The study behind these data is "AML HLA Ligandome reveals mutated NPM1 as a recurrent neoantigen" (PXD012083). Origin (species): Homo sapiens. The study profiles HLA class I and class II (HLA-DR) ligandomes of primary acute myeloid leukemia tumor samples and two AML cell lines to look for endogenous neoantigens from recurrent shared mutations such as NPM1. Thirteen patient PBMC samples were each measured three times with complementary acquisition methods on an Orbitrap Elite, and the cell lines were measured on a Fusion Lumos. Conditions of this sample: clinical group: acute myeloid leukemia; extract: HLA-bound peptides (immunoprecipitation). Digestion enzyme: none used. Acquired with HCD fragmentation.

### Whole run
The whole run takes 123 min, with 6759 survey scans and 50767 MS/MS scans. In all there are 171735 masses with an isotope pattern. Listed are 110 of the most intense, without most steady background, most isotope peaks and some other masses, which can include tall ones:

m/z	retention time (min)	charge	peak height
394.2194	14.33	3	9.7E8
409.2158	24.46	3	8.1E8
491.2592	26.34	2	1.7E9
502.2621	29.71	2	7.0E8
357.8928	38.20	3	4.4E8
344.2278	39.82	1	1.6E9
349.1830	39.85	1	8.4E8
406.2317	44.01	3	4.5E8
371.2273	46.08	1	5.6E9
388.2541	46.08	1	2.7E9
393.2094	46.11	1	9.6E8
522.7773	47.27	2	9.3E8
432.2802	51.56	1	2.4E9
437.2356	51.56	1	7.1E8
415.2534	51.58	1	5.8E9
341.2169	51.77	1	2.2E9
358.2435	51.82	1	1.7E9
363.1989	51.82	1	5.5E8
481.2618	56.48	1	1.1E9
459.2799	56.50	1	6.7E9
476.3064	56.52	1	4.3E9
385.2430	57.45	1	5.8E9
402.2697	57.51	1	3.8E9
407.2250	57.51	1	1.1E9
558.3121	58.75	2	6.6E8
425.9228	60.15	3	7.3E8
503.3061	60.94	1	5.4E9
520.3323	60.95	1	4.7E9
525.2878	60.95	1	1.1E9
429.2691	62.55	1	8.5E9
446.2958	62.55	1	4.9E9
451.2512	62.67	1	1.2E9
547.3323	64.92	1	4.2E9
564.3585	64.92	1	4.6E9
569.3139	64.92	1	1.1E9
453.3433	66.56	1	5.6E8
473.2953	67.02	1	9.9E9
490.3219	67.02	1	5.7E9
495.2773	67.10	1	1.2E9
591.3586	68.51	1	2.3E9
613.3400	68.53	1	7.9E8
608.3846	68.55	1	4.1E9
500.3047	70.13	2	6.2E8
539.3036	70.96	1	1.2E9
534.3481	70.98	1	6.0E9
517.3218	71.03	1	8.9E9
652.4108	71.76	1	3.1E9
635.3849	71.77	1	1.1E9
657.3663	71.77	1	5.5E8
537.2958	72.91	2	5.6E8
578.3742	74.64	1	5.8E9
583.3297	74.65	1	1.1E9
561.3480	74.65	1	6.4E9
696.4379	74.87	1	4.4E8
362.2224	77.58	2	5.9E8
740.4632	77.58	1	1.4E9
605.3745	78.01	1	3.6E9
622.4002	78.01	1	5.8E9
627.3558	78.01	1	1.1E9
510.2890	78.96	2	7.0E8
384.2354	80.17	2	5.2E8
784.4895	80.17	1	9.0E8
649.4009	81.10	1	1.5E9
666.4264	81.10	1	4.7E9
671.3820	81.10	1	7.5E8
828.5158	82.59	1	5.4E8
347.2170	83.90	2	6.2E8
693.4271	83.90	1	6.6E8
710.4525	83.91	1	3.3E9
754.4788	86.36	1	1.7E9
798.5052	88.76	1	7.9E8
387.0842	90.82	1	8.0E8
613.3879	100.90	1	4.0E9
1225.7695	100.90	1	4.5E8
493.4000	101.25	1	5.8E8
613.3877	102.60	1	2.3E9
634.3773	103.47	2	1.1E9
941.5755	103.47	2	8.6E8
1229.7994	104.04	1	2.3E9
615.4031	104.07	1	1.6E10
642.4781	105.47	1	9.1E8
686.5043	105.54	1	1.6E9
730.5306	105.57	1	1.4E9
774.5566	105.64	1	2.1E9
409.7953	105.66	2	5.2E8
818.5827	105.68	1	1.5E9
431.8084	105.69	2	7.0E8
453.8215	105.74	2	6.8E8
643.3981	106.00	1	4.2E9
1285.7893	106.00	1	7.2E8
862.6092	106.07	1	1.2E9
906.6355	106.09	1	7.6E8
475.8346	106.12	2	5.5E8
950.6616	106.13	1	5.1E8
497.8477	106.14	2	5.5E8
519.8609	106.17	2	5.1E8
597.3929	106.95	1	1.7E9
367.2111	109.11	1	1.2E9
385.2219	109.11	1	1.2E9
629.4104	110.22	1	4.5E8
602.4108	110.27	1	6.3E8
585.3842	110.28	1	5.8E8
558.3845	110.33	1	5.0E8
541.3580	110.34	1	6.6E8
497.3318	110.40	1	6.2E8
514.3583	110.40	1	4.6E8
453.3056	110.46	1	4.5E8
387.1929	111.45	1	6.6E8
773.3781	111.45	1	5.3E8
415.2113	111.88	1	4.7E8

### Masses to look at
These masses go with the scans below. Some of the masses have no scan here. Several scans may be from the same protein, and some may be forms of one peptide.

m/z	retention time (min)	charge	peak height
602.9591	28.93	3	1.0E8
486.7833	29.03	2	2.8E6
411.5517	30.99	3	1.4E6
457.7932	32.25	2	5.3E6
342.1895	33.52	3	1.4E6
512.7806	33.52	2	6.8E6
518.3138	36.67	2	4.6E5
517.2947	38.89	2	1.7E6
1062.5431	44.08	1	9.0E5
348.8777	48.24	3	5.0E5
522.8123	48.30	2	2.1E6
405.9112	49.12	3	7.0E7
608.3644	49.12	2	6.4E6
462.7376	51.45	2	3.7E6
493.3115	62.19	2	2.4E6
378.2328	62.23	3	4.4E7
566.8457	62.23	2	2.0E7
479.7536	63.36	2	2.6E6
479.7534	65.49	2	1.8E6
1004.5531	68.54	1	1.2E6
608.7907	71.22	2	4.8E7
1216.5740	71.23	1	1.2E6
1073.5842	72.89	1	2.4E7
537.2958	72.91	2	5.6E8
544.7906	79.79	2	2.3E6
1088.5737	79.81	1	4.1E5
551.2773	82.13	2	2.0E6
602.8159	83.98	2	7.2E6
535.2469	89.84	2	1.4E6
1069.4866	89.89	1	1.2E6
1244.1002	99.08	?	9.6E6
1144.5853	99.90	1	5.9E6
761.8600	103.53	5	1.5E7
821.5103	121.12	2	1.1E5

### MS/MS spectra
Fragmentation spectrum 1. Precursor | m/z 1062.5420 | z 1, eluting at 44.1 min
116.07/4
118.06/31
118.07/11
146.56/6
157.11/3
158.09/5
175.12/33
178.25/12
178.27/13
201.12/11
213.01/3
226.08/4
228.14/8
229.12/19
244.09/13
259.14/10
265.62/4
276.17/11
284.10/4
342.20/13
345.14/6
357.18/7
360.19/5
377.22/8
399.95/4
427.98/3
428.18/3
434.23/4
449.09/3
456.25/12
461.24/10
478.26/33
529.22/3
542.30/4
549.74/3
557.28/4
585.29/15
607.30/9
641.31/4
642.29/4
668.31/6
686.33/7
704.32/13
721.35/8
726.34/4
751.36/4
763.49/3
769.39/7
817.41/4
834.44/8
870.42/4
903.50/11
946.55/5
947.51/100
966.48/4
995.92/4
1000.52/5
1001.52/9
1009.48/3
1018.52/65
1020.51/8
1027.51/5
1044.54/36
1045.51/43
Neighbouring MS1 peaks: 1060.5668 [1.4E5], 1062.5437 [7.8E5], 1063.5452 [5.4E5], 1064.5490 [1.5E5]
ID: LDQEVTTTR (0.80) or LDQVETTTR (0.15)
The peaks leave doubt about the order of one residue pair.
Source protein: Zinc finger protein with KRAB and SCAN domains 2 (ZKSCAN2, Q63HK3), if the peptide is right
Peak assignments under the best match:
157.11  y1-H2O
175.12  y1
201.12  a2
229.12  b2
276.17  y2
357.18  b3
377.22  y3
461.24  y4-NH3
478.26  y4
585.29  b5
668.31  b6-H2O
686.33  b6
769.39  b7-H2O
817.41  y7-NH3
834.44  y7
870.42  b8-H2O
1044.54  prec-H2O
1045.51  prec-NH3

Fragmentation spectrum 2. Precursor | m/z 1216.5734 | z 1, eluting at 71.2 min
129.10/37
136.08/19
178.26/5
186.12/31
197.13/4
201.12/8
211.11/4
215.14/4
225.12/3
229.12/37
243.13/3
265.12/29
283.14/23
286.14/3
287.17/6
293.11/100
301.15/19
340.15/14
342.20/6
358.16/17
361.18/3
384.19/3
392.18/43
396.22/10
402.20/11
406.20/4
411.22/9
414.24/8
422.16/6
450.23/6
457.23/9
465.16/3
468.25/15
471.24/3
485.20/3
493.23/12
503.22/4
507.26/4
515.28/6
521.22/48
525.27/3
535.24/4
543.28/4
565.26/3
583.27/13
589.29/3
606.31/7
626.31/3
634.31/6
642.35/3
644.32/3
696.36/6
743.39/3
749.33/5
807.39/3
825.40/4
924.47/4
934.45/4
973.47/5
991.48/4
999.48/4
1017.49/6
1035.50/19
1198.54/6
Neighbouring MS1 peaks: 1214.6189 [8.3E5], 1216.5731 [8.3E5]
ID: YEVEIDGKTY (0.99)
Source protein: Methionine aminopeptidase 2 (METAP2, P50579)
Peak assignments:
136.08  imm. Y
186.12  int. GK
201.12  int. EV-CO
211.11  int. EV-H2O
215.14  int. EI-CO
225.12  int. EI-H2O
229.12  int. EV
243.13  int. EI
265.12  a2
286.14  int. IDG
287.17  int. GKT
293.11  b2
301.15  int. DGK
340.15  int. EVE-H2O
342.20  int. VEI
358.16  int. EVE
392.18  b3
402.20  int. DGKT
411.22  y3
414.24  int. IDGK
450.23  y4-H2O
457.23  int. VEID
468.25  y4
471.24  int. EVEI
493.23  a4
521.22  b4
565.26  y5-H2O
583.27  y5
606.31  a5
634.31  b5
696.36  y6
749.33  b6
807.39  y7-H2O
825.40  y7
924.47  y8
934.45  b8
1017.49  b9-H2O
1035.50  b9

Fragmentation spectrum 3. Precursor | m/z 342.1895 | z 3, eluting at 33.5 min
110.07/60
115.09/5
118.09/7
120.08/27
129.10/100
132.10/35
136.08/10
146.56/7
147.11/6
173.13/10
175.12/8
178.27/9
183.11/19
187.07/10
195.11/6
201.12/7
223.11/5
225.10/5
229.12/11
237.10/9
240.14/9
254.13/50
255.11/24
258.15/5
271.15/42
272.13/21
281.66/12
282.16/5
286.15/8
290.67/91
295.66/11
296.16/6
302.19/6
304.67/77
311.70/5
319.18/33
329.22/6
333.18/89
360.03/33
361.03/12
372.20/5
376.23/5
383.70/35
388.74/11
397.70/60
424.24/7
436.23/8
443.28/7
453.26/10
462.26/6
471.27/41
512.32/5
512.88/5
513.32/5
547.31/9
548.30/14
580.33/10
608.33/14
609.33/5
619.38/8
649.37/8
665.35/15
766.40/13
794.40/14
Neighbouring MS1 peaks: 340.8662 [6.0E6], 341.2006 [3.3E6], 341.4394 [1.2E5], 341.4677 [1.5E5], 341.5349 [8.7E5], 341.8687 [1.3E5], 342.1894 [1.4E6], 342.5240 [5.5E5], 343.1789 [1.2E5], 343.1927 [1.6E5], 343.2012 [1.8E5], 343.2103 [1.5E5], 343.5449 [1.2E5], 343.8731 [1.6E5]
ID: NRISHGEVL (0.99)
Source protein: Serrate RNA effector molecule homolog (SRRT, Q9BXP5)
Peak assignments:
110.07  imm. H
132.10  y1
173.13  int. IS-CO
183.11  int. IS-H2O
187.07  int. GE
201.12  int. IS
225.10  int. SH
229.12  int. EV
254.13  b2-NH3
271.15  b2
295.66  b5-H2O(2+)
304.67  b5(2+)
333.18  b6(2+)
397.70  b7(2+)
443.28  a4
453.26  b4-H2O
471.27  b4
580.33  a5
608.33  b5
665.35  b6
766.40  a7
794.40  b7

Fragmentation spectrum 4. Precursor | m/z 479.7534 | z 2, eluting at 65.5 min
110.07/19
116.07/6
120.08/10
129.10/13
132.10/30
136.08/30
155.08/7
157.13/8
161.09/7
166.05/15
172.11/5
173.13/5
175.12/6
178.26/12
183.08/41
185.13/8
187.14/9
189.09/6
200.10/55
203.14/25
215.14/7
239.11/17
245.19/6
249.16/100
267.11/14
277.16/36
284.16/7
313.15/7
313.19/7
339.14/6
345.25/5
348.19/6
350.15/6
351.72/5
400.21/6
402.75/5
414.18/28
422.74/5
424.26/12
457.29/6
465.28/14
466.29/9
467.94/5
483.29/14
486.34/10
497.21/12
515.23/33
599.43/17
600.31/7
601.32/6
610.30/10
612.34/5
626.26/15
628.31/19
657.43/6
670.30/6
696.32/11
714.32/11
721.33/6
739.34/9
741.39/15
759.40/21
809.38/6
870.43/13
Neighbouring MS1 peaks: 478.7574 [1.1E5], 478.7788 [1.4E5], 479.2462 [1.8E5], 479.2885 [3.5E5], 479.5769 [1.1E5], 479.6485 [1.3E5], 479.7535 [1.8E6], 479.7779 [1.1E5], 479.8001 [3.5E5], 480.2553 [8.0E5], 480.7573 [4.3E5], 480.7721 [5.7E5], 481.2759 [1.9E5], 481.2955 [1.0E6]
ID: AQFEHTIL (0.65) or AQFEHTLL (0.35)
The I/L forms fit the peaks equally well.
Source protein: Methionine aminopeptidase 2 (METAP2, P50579) (or a close relative)
Peak assignments under the best match:
110.07  imm. H
120.08  imm. F
132.10  y1
172.11  a2
183.08  b2-NH3
200.10  b2
245.19  y2
414.18  int. FEH
465.28  y4-H2O
483.29  y4
515.23  int. FEHT
612.34  y5
696.32  b6-H2O
714.32  b6
741.39  y6-H2O
759.40  y6
870.43  y7-NH3

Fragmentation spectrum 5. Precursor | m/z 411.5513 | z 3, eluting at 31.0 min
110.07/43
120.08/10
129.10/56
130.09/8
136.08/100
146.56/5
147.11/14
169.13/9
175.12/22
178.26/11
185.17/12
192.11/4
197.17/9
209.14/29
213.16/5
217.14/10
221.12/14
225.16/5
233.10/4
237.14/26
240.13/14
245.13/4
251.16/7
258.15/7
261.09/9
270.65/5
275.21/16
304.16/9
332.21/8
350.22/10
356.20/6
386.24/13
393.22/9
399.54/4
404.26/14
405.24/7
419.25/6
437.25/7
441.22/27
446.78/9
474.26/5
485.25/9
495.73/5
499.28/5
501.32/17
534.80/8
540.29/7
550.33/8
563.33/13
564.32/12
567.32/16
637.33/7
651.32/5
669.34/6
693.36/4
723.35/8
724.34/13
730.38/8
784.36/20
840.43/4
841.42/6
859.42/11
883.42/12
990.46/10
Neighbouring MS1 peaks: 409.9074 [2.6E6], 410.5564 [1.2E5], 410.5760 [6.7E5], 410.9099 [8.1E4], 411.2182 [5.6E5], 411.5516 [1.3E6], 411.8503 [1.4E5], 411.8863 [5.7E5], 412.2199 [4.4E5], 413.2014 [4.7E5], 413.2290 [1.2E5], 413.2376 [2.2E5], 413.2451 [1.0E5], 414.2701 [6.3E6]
ID: HVIVDEVHER (0.99)
Source protein: ATP-dependent RNA helicase DHX29 (DHX29, Q7Z478) (or a close relative)
Peak assignments:
110.07  imm. H
175.12  y1
209.14  a2
221.12  y3(2+)
237.14  b2
270.65  y4(2+)
304.16  y2
332.21  b3-H2O
350.22  b3
441.22  y3
540.29  y4
564.32  b5
651.32  y5-H2O
669.34  y5
693.36  b6
784.36  y6
883.42  y7

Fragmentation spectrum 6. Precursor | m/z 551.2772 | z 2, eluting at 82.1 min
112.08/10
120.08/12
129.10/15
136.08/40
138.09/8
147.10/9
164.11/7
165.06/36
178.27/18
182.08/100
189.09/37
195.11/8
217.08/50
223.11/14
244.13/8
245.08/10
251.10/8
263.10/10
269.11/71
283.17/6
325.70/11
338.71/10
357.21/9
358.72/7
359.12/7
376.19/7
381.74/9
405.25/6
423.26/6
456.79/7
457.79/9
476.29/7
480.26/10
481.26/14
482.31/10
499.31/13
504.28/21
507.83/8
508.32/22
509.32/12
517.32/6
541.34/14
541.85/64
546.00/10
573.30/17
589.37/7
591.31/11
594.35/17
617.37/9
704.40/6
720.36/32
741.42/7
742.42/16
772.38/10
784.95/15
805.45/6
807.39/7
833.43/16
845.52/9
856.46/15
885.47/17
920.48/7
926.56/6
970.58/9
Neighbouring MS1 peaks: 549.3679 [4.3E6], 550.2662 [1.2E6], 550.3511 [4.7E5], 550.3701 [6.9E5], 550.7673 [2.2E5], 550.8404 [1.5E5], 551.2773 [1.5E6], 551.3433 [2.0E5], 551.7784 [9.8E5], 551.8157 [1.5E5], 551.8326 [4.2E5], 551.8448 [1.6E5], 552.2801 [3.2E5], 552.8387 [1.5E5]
ID: SEIKDFLSY (0.99)
Source protein: Protein artemis (DCLRE1C, Q96SD1)
Peak assignments:
120.08  imm. F
136.08  imm. Y
182.08  y1
189.09  a2
217.08  b2
244.13  int. KD
251.10  y2-H2O
263.10  int. DF
269.11  y2
357.21  int. IKD
376.19  int. DFL
504.28  int. IKDF
573.30  b5
720.36  b6
772.38  y6
805.45  a7
833.43  b7
885.47  y7
920.48  b8

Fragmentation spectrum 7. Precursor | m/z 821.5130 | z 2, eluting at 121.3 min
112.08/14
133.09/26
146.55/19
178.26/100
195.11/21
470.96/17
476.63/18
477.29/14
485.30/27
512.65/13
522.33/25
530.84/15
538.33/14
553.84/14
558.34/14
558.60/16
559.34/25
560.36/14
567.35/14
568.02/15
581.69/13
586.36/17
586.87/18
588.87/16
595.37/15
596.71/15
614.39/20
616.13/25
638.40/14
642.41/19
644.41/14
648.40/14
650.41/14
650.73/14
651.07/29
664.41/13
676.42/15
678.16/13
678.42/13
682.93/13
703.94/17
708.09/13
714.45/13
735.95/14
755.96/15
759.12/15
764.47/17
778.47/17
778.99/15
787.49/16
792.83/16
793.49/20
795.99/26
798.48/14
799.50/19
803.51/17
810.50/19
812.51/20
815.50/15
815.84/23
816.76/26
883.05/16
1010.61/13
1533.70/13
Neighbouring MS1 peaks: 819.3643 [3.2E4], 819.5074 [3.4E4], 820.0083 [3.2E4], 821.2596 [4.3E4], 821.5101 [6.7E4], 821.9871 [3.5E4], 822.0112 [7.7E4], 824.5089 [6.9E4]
ID: no reliable match

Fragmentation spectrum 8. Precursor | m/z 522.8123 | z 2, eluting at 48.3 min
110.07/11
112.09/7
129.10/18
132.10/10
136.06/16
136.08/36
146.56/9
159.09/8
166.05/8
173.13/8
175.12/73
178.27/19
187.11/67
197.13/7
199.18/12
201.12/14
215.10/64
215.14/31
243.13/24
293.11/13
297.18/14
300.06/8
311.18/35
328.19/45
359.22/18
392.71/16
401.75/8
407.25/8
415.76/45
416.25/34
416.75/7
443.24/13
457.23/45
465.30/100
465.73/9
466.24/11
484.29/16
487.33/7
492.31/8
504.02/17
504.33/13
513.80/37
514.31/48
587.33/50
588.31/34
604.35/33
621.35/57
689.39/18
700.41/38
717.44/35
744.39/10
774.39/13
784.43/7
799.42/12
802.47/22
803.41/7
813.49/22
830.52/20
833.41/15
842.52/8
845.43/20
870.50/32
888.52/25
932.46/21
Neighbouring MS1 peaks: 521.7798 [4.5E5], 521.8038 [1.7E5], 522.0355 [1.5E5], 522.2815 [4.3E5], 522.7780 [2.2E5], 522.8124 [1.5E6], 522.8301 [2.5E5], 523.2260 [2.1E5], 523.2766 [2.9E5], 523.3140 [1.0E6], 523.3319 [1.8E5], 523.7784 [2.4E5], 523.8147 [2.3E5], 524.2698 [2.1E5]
ID: DVLLSSVRR (0.99)
Source protein: Phosducin-like protein 3 (PDCL3, Q9H2J4)
Peak assignments:
112.09  imm. R-NH3
173.13  int. LS-CO
175.12  y1
187.11  a2
201.12  int. LS
215.10  b2
328.19  b3
359.22  y6(2+)
407.25  y7-NH3(2+)
415.76  y7(2+)
465.30  y8(2+)
513.80  prec-H2O(2+)
514.31  prec-H2O(2+)+i
587.33  y5-NH3
604.35  y5
700.41  y6-NH3
717.44  y6
813.49  y7-NH3
830.52  y7
842.52  a8
870.50  b8

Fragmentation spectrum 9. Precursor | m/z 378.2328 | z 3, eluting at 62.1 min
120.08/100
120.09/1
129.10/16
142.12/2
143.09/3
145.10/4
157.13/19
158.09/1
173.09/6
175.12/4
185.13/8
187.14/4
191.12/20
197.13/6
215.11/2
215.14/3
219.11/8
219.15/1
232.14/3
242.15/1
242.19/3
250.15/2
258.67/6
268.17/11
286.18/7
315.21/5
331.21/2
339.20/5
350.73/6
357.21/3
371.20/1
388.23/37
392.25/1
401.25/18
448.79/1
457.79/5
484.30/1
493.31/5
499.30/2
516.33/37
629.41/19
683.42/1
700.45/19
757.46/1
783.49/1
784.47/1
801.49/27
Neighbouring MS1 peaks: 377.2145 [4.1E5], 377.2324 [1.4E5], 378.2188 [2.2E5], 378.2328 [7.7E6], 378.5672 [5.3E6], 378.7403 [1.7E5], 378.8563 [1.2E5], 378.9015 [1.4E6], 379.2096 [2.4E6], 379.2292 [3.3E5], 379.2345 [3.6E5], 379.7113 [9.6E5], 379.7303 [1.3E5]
ID: FAITAIKGVGR (0.99)
Source protein: Small ribosomal subunit protein uS13 (RPS18, P62269)
Peak assignments:
120.08  imm. F
145.10  int. TA-CO
157.13  int. AI-CO
158.09  y1-NH3
173.09  int. TA
175.12  y1
185.13  int. AI
187.14  int. IT-CO
191.12  a2
197.13  int. IT-H2O
215.11  y2-NH3
215.14  int. IT
219.11  b2
232.14  y2
242.19  int. IK
250.15  y5-NH3(2+)
258.67  y5(2+)
268.17  int. AIT-H2O
286.18  int. AIT
315.21  y6(2+)
331.21  y3
350.73  y7(2+)
357.21  int. AITA
371.20  y4-NH3
388.23  y4
392.25  y8-H2O(2+)
401.25  y8(2+)
448.79  y9-H2O(2+)
457.79  y9(2+)
484.30  y10-H2O(2+)
493.31  y10(2+)
499.30  y5-NH3
516.33  y5
629.41  y6
683.42  y7-NH3
700.45  y7
783.49  y8-H2O
784.47  b8-H2O
801.49  y8

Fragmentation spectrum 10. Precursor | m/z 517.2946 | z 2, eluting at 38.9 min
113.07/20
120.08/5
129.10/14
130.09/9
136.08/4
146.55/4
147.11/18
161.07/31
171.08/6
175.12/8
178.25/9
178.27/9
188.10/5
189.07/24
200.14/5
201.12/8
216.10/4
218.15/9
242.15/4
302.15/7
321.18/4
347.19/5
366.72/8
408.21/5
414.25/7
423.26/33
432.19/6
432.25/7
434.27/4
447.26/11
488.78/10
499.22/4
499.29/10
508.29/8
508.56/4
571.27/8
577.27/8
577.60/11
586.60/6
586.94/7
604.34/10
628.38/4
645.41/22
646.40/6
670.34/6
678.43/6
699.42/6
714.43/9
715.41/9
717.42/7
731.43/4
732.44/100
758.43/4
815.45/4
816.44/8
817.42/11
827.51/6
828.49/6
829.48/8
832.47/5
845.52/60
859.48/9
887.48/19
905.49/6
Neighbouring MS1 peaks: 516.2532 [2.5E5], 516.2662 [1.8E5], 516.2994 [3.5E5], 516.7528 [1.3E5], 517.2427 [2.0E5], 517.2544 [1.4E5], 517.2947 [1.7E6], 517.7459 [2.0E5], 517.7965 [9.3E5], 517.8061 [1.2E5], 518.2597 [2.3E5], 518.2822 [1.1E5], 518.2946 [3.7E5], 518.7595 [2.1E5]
ID: GMISGRLTAK (0.99)
Source protein: ATP-dependent RNA helicase DHX29 (DHX29, Q7Z478)
Peak assignments:
129.10  y1-H2O
130.09  y1-NH3
147.11  y1
161.07  a2
189.07  b2
200.14  y2-H2O
201.12  y2-NH3
218.15  y2
302.15  b3
366.72  y7(2+)
414.25  int. ISGR
423.26  y8(2+)
488.78  y9(2+)
508.29  prec-H2O(2+)
628.38  y6-NH3
645.41  y6
714.43  y7-H2O
715.41  y7-NH3
732.44  y7
816.44  b8
827.51  y8-H2O
828.49  y8-NH3
845.52  y8
859.48  a9
887.48  b9

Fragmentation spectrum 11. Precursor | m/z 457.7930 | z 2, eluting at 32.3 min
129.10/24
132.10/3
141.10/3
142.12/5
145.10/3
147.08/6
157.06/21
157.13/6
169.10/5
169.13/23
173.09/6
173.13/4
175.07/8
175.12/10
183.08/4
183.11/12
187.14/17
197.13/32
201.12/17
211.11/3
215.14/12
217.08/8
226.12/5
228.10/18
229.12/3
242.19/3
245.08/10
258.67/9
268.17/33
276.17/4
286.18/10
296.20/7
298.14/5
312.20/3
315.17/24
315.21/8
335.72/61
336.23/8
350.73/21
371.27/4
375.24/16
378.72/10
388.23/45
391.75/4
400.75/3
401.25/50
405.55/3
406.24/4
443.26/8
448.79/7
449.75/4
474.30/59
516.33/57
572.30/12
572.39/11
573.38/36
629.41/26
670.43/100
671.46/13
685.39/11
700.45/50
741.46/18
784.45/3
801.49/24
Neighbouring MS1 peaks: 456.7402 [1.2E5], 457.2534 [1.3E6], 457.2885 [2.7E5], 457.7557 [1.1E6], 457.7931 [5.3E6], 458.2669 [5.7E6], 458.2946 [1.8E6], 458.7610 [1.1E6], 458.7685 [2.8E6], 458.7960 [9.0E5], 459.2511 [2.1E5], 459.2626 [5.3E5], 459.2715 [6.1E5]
Relative to scan 9, the neutral mass is about 218.11 Da lighter. Recurring here: that scan's y5, y5(2+), y6, y6(2+), y7, y7(2+), y8 and y8(2+).
ID: ITAIKGVGR (0.99)
Source protein: Small ribosomal subunit protein uS13 (RPS18, P62269)
Peak assignments:
175.12  y1
187.14  a2
197.13  b2-H2O
215.14  b2
258.67  y5(2+)
268.17  b3-H2O
286.18  b3
315.21  y6(2+)
350.73  y7(2+)
388.23  y4
401.25  y8(2+)
448.79  prec-H2O(2+)
516.33  y5
629.41  y6
700.45  y7
801.49  y8
Probable co-eluting peptide: SSAPVVVTR [z=2] - b2 175.07, y2 276.17, y3 375.24, y4 474.30, y5 573.38, y6 670.43, y7 741.46

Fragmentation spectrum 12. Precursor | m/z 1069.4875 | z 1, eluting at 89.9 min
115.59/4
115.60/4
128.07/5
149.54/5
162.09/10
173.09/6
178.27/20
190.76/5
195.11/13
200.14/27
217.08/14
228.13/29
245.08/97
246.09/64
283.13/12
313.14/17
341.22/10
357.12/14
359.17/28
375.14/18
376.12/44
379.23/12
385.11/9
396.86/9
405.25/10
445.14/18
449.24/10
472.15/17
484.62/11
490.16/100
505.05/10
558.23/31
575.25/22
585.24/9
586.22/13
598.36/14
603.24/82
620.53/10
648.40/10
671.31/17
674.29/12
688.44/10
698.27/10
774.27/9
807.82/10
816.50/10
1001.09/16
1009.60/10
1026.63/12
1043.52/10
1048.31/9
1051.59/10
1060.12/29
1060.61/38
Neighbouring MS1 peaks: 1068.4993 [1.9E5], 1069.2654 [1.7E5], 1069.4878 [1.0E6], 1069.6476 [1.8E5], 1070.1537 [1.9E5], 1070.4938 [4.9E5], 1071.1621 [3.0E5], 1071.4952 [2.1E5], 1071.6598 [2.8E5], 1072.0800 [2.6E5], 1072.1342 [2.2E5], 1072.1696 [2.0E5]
ID: DEMNILATY (0.85) or EDMNLFTLS (0.10)
More than one sequence is compatible with the scan.
Source protein: Putative protein phosphatase inhibitor 2-like protein 1 (PPP1R2P1, Q96PQ5) (or a close relative)
Peak assignments under the best match:
217.08  a2
245.08  b2
283.13  y2
341.22  int. NIL
357.12  int. EMN-H2O
359.17  int. MNI
375.14  int. EMN
376.12  b3
449.24  y4-H2O
472.15  b4-H2O
490.16  b4
575.25  a5
586.22  b5-NH3
603.24  b5

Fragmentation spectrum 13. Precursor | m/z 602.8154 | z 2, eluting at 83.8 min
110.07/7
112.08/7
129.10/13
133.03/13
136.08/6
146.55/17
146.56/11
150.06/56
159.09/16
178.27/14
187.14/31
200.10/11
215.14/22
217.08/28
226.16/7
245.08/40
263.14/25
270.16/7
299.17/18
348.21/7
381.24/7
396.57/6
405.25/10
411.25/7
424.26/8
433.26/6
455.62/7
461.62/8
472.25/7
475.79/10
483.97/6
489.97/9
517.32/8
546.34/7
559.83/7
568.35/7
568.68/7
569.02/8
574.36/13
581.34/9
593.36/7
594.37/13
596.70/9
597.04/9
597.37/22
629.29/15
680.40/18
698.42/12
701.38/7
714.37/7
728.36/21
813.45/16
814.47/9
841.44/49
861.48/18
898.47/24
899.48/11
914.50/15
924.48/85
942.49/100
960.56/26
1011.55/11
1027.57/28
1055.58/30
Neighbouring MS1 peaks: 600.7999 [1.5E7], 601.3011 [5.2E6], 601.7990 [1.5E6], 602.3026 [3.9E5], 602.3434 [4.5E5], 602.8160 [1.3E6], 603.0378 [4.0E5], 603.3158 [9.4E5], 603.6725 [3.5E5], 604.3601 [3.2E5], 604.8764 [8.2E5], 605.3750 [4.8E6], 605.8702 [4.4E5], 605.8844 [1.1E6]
ID: DEVERVITIM (0.99)
Source protein: Small ribosomal subunit protein uS13 (RPS18, P62269)
Peak assignments:
150.06  y1
187.14  int. IT-CO
215.14  int. IT
217.08  a2
245.08  b2
263.14  y2
629.29  b5
728.36  b6
813.45  a7
841.44  b7
861.48  y7
914.50  a8
924.48  b8-H2O
942.49  b8
960.56  y8
1027.57  a9
1055.58  b9

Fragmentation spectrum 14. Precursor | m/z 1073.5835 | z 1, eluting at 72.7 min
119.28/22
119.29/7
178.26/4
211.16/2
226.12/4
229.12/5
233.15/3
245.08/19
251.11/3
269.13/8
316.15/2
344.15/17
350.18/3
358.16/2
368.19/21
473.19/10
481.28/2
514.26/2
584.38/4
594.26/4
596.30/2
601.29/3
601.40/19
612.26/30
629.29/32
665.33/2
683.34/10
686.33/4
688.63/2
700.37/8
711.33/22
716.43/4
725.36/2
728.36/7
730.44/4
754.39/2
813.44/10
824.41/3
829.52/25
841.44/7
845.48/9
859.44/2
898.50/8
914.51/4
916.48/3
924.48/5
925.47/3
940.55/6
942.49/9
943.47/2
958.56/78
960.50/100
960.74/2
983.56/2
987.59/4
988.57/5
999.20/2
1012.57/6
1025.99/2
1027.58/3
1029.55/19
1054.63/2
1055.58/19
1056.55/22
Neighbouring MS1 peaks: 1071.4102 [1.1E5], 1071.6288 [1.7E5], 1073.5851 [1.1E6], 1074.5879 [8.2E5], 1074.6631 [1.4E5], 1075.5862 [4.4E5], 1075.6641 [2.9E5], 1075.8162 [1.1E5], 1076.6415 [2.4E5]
Relative to scan 13, the neutral mass is about 131.04 Da lighter. The peaks in common include that scan's b2, b5, b6, b7 and b8. Moved by the same mass: scan 13's y7 to 730.44 (y6 here), y8 to 829.52 (y7 here).
ID: DEVERVITI (0.99)
Source protein: Small ribosomal subunit protein uS13 (RPS18, P62269)
Peak assignments:
229.12  int. EV
233.15  y2
245.08  b2
316.15  a3
344.15  b3
358.16  int. EVE
473.19  b4
514.26  int. EVER
584.38  y5-NH3
601.29  a5
601.40  y5
612.26  b5-NH3
629.29  b5
711.33  b6-NH3
728.36  b6
730.44  y6
813.44  a7
824.41  b7-NH3
829.52  y7
841.44  b7
924.48  b8-H2O
925.47  b8-NH3
940.55  y8-H2O
942.49  b8
958.56  y8
1055.58  prec-H2O
1056.55  prec-NH3

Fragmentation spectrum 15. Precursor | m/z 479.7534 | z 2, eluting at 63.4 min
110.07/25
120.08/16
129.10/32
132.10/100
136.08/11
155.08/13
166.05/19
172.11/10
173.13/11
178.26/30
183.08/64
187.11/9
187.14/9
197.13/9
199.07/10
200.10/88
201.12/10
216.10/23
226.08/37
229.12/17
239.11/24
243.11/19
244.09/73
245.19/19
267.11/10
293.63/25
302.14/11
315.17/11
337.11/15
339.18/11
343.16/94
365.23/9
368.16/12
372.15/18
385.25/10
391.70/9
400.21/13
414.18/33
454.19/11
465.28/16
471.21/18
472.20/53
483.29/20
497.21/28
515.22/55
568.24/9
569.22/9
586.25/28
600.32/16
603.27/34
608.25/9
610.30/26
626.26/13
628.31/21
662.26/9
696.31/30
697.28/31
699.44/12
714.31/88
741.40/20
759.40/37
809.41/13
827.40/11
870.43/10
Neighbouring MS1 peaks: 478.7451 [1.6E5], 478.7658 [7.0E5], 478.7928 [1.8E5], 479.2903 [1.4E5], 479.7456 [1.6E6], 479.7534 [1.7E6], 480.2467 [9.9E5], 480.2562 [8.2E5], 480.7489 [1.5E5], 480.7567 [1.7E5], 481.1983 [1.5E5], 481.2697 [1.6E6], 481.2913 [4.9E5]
ID: AQFEHTIL (0.60) or AQFEHTLL (0.35)
The I/L forms fit the peaks equally well.
Source protein: Methionine aminopeptidase 2 (METAP2, P50579) (or a close relative)
Peak assignments under the best match:
110.07  imm. H
120.08  imm. F
132.10  y1
172.11  a2
183.08  b2-NH3
200.10  b2
245.19  y2
368.16  int. EHT
414.18  int. FEH
465.28  y4-H2O
483.29  y4
515.22  int. FEHT
696.31  b6-H2O
741.40  y6-H2O
759.40  y6
870.43  y7-NH3

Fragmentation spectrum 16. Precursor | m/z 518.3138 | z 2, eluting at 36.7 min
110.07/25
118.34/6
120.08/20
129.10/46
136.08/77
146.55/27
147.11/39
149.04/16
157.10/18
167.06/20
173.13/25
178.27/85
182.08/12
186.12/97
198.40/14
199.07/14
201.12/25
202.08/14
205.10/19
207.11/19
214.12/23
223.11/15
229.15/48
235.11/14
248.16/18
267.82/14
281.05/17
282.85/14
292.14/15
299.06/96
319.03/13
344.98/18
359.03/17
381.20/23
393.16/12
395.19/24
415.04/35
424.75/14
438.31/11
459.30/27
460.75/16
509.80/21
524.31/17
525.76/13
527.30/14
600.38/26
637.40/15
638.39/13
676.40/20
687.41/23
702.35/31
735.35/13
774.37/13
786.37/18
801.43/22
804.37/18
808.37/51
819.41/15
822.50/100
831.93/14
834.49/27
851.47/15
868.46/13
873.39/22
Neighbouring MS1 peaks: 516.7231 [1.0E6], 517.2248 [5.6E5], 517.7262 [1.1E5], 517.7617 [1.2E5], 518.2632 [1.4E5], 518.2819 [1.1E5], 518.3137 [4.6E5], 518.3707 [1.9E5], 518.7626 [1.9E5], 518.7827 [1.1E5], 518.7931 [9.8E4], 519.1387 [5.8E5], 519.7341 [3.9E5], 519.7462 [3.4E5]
ID: NVGKIIYTK (0.95)
Source protein: ATP-dependent RNA helicase DHX29 (DHX29, Q7Z478)
Peak assignments:
129.10  y1-H2O
136.08  imm. Y
147.11  y1
186.12  a2
214.12  b2
248.16  y2
509.80  prec-NH3(2+)
524.31  y4
637.40  y5
822.50  y7

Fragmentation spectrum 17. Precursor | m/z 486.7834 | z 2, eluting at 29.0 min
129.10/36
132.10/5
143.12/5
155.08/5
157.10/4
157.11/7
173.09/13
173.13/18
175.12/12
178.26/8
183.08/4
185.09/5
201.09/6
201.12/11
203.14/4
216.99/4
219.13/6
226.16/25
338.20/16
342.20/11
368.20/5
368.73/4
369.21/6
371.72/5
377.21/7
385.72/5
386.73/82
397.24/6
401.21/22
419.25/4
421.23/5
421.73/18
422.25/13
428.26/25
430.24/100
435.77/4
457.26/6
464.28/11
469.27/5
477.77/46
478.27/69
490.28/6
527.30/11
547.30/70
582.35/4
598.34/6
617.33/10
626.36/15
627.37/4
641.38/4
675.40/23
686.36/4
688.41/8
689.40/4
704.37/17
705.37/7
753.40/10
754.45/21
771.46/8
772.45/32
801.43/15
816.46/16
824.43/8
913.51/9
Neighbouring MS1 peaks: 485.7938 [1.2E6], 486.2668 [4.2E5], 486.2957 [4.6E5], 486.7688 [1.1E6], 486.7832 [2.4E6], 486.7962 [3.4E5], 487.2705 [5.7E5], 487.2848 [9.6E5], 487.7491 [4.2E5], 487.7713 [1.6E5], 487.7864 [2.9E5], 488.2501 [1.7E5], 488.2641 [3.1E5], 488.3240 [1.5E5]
ID: RQLERSAL (0.95)
Source protein: Methionine aminopeptidase 2 (METAP2, P50579)
Peak assignments:
132.10  y1
203.14  y2
342.20  b5(2+)
377.21  b6-NH3(2+)
385.72  b6(2+)
421.23  b7(2+)
428.26  y4-H2O
478.27  prec-NH3(2+)
527.30  b4
688.41  y6
753.40  b6-NH3
816.46  y7
824.43  b7-NH3

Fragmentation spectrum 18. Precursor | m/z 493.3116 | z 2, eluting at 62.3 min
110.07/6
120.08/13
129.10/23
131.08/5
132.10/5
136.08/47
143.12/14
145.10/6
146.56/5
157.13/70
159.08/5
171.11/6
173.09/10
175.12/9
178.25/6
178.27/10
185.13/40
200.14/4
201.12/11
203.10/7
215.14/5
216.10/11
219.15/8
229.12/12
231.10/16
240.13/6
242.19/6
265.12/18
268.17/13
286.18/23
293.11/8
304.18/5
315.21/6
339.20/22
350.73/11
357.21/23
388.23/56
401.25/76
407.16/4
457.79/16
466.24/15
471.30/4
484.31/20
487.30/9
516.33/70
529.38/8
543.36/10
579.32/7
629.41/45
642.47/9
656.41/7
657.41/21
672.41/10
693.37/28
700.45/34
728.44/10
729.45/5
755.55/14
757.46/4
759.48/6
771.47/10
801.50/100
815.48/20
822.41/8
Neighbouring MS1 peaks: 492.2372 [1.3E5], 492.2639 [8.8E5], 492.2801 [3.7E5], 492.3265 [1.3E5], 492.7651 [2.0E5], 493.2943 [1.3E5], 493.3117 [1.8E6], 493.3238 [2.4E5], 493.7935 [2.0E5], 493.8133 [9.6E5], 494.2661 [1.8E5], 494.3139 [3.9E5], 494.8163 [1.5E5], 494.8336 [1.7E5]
Compared with scan 11, the neutral mass is about 71.04 Da heavier. The peaks in common include that scan's y4, y5, y6, y6(2+), y7, y7(2+), y8 and y8(2+). Moved by the same mass: scan 11's b2 to 286.18 (b3 here), b3 to 357.21 (b4 here).
ID: AITAIKGVGR (0.99)
Source protein: Small ribosomal subunit protein uS13 (RPS18, P62269)
Peak assignments:
145.10  int. TA-CO
157.13  a2
173.09  int. TA
175.12  y1
185.13  b2
215.14  int. IT
242.19  int. IK
268.17  b3-H2O
286.18  b3
315.21  y6(2+)
339.20  b4-H2O
350.73  y7(2+)
357.21  b4
388.23  y4
401.25  y8(2+)
457.79  y9(2+)
484.31  prec-H2O(2+)
516.33  y5
629.41  y6
700.45  y7
801.50  y8

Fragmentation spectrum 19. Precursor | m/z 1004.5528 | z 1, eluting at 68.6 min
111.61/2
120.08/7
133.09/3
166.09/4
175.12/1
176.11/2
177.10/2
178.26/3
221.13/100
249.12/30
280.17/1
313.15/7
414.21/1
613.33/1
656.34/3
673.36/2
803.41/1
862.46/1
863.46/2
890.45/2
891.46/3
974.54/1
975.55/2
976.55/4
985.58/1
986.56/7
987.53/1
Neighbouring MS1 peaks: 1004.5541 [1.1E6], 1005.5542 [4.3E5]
ID: IAFPSIGSGR (0.90)
Source protein: Core histone macro-H2A.1 (MACROH2A1, O75367)
Peak assignments:
120.08  imm. F
175.12  y1
656.34  y7-NH3
673.36  y7
803.41  y8-NH3
891.46  y9
986.56  prec-H2O
987.53  prec-NH3

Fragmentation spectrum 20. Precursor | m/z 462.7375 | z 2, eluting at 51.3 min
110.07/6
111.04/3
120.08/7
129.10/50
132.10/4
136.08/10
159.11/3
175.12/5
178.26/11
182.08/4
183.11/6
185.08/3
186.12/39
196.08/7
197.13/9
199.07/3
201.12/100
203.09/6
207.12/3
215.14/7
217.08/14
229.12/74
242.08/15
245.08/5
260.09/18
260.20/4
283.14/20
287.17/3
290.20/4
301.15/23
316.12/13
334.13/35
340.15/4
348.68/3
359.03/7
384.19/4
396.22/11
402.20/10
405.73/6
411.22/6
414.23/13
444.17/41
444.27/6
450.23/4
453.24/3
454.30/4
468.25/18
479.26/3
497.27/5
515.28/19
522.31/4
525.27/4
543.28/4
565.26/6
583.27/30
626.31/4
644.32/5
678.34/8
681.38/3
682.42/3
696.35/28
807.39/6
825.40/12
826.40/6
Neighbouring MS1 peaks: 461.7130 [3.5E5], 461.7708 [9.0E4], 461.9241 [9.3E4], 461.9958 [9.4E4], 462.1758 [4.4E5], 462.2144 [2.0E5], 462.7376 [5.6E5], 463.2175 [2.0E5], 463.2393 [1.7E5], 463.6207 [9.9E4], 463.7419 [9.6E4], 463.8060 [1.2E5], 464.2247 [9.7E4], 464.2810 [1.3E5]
Compared with scan 2, the neutral mass is about 292.11 Da lighter. Recurring here: that scan's y3, y4, y5, y6 and y7. Moved by the same mass: that scan's b4 to 229.12 (b2 here).
ID: VEIDGKTY (0.99)
Source protein: Methionine aminopeptidase 2 (METAP2, P50579)
Peak assignments:
136.08  imm. Y
182.08  y1
186.12  int. GK
201.12  a2
229.12  b2
287.17  int. GKT
301.15  int. DGK
348.68  y6(2+)
402.20  int. DGKT
411.22  y3
414.23  int. IDGK
450.23  y4-H2O
468.25  y4
565.26  y5-H2O
583.27  y5
696.35  y6
807.39  y7-H2O
825.40  y7

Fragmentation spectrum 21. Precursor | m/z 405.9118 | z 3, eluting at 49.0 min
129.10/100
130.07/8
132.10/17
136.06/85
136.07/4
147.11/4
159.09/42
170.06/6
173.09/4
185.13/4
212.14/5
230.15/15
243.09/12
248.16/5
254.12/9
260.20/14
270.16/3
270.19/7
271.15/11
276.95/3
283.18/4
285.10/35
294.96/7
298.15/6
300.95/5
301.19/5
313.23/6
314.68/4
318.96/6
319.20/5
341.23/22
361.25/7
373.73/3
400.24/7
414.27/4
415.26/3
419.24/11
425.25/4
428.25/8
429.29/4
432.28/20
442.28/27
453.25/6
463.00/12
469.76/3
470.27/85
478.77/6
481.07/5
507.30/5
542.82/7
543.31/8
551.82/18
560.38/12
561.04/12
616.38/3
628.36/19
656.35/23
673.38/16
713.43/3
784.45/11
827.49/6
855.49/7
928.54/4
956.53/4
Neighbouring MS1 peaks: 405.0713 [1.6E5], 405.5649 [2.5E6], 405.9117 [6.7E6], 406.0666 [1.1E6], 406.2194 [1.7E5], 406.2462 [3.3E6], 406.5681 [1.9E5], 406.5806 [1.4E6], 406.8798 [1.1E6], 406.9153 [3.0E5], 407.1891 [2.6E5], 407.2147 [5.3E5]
ID: RLAEWKATKL (0.99)
Source protein: Phosducin-like protein 3 (PDCL3, Q9H2J4)
Peak assignments:
132.10  y1
159.09  imm. W
173.09  int. AT
185.13  int. LA
212.14  int. TK-H2O
230.15  int. TK
260.20  y2
270.19  b2
283.18  int. KAT-H2O
301.19  int. KAT
313.23  a3
341.23  b3
361.25  y3
373.73  y6(2+)
400.24  prec-NH3(3+)
414.27  y4-H2O
415.26  y4-NH3
419.24  b7-H2O(2+)
428.25  b7(2+)
429.29  int. KATK
432.28  y4
442.28  a4
453.25  b4-NH3
469.76  b8-H2O(2+)
470.27  b4
478.77  b8(2+)
542.82  b9(2+)
543.31  b9(2+)+i
560.38  y5
628.36  a5
656.35  b5
784.45  b6
827.49  a7
855.49  b7
928.54  a8
956.53  b8

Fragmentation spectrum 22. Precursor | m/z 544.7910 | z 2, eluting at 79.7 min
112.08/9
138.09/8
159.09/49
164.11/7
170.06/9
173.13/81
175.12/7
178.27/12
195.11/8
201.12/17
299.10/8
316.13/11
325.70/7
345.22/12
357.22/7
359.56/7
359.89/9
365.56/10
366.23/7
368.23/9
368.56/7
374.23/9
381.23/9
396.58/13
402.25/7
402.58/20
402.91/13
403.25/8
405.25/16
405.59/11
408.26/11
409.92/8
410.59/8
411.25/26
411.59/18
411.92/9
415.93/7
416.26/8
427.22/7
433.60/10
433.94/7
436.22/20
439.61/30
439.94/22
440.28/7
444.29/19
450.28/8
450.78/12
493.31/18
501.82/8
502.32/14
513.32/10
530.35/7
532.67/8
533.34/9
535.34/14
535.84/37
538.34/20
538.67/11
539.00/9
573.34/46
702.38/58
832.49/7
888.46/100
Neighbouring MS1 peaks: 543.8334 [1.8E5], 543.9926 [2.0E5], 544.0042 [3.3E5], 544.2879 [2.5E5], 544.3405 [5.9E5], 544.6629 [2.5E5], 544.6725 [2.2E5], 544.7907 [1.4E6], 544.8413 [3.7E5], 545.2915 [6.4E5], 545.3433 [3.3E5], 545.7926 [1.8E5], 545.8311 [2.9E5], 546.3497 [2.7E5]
ID: SIWEEVVAR (0.99)
Source protein: Inactive glycosyltransferase 25 family member 3 (CERCAM, Q5T4B2)
Peak assignments:
159.09  imm. W
173.13  a2
175.12  y1
201.12  b2
316.13  int. WE
345.22  y3
436.22  y7-NH3(2+)
573.34  y5
702.38  y6
888.46  y7

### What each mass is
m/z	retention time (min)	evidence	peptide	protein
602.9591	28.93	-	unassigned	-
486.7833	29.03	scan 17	RQLERSAL	METAP2
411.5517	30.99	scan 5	HVIVDEVHER	DHX29 (or a close relative)
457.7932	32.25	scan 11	ITAIKGVGR	RPS18
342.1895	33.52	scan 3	NRISHGEVL	SRRT
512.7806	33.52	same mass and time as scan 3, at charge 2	NRISHGEVL	SRRT
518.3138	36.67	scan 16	NVGKIIYTK	DHX29
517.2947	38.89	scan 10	GMISGRLTAK	DHX29
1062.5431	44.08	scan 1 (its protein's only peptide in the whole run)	LDQEVTTTR (uncertain)	ZKSCAN2, if the peptide is right (rests on one peptide)
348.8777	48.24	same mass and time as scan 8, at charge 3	DVLLSSVRR	PDCL3
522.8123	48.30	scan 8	DVLLSSVRR	PDCL3
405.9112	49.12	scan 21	RLAEWKATKL	PDCL3
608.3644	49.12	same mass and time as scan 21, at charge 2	RLAEWKATKL	PDCL3
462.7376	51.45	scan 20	VEIDGKTY	METAP2
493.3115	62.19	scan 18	AITAIKGVGR	RPS18
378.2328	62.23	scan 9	FAITAIKGVGR	RPS18
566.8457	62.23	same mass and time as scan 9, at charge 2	FAITAIKGVGR	RPS18
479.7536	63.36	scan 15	AQFEHTIL (I or L uncertain)	METAP2 (or a close relative)
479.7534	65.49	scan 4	AQFEHTIL (I or L uncertain)	METAP2 (or a close relative)
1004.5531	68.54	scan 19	IAFPSIGSGR	MACROH2A1
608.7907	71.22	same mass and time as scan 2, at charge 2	YEVEIDGKTY	METAP2
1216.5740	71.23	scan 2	YEVEIDGKTY	METAP2
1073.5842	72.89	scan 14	DEVERVITI	RPS18
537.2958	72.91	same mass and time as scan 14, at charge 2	DEVERVITI	RPS18
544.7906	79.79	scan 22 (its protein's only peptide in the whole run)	SIWEEVVAR	CERCAM (rests on one peptide)
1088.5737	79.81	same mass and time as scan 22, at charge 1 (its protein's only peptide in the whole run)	SIWEEVVAR	CERCAM (rests on one peptide)
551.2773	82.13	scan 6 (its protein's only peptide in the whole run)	SEIKDFLSY	DCLRE1C (rests on one peptide)
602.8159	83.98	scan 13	DEVERVITIM	RPS18
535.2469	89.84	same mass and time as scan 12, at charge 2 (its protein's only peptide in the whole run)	DEMNILATY	PPP1R2P1 (or a close relative) (rests on one peptide)
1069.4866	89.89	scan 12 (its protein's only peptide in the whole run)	DEMNILATY	PPP1R2P1 (or a close relative) (rests on one peptide)
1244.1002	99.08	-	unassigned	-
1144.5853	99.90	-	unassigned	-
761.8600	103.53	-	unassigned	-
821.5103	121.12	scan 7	unassigned	-

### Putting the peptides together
- Scans 2, 4, 15, 17 and 20: 4 peptides of Methionine aminopeptidase 2 (METAP2, P50579). These scans cover residues 69-76, 311-320 and 456-463 of its 478 residues. 1 of the peptides could also come from a close relative.
- Scans 5, 10 and 16: 3 peptides of ATP-dependent RNA helicase DHX29 (DHX29, Q7Z478). These scans cover residues 113-122, 698-707 and 1227-1235 of its 1369 residues. 1 of the peptides could also come from a close relative.
- Scans 8 and 21: 2 peptides of Phosducin-like protein 3 (PDCL3, Q9H2J4). These scans cover residues 78-87 and 218-226 of its 239 residues.
- Scans 9, 11, 13, 14 and 18: 5 peptides of Small ribosomal subunit protein uS13 (RPS18, P62269). These scans cover residues 28-38 and 62-71 of its 152 residues.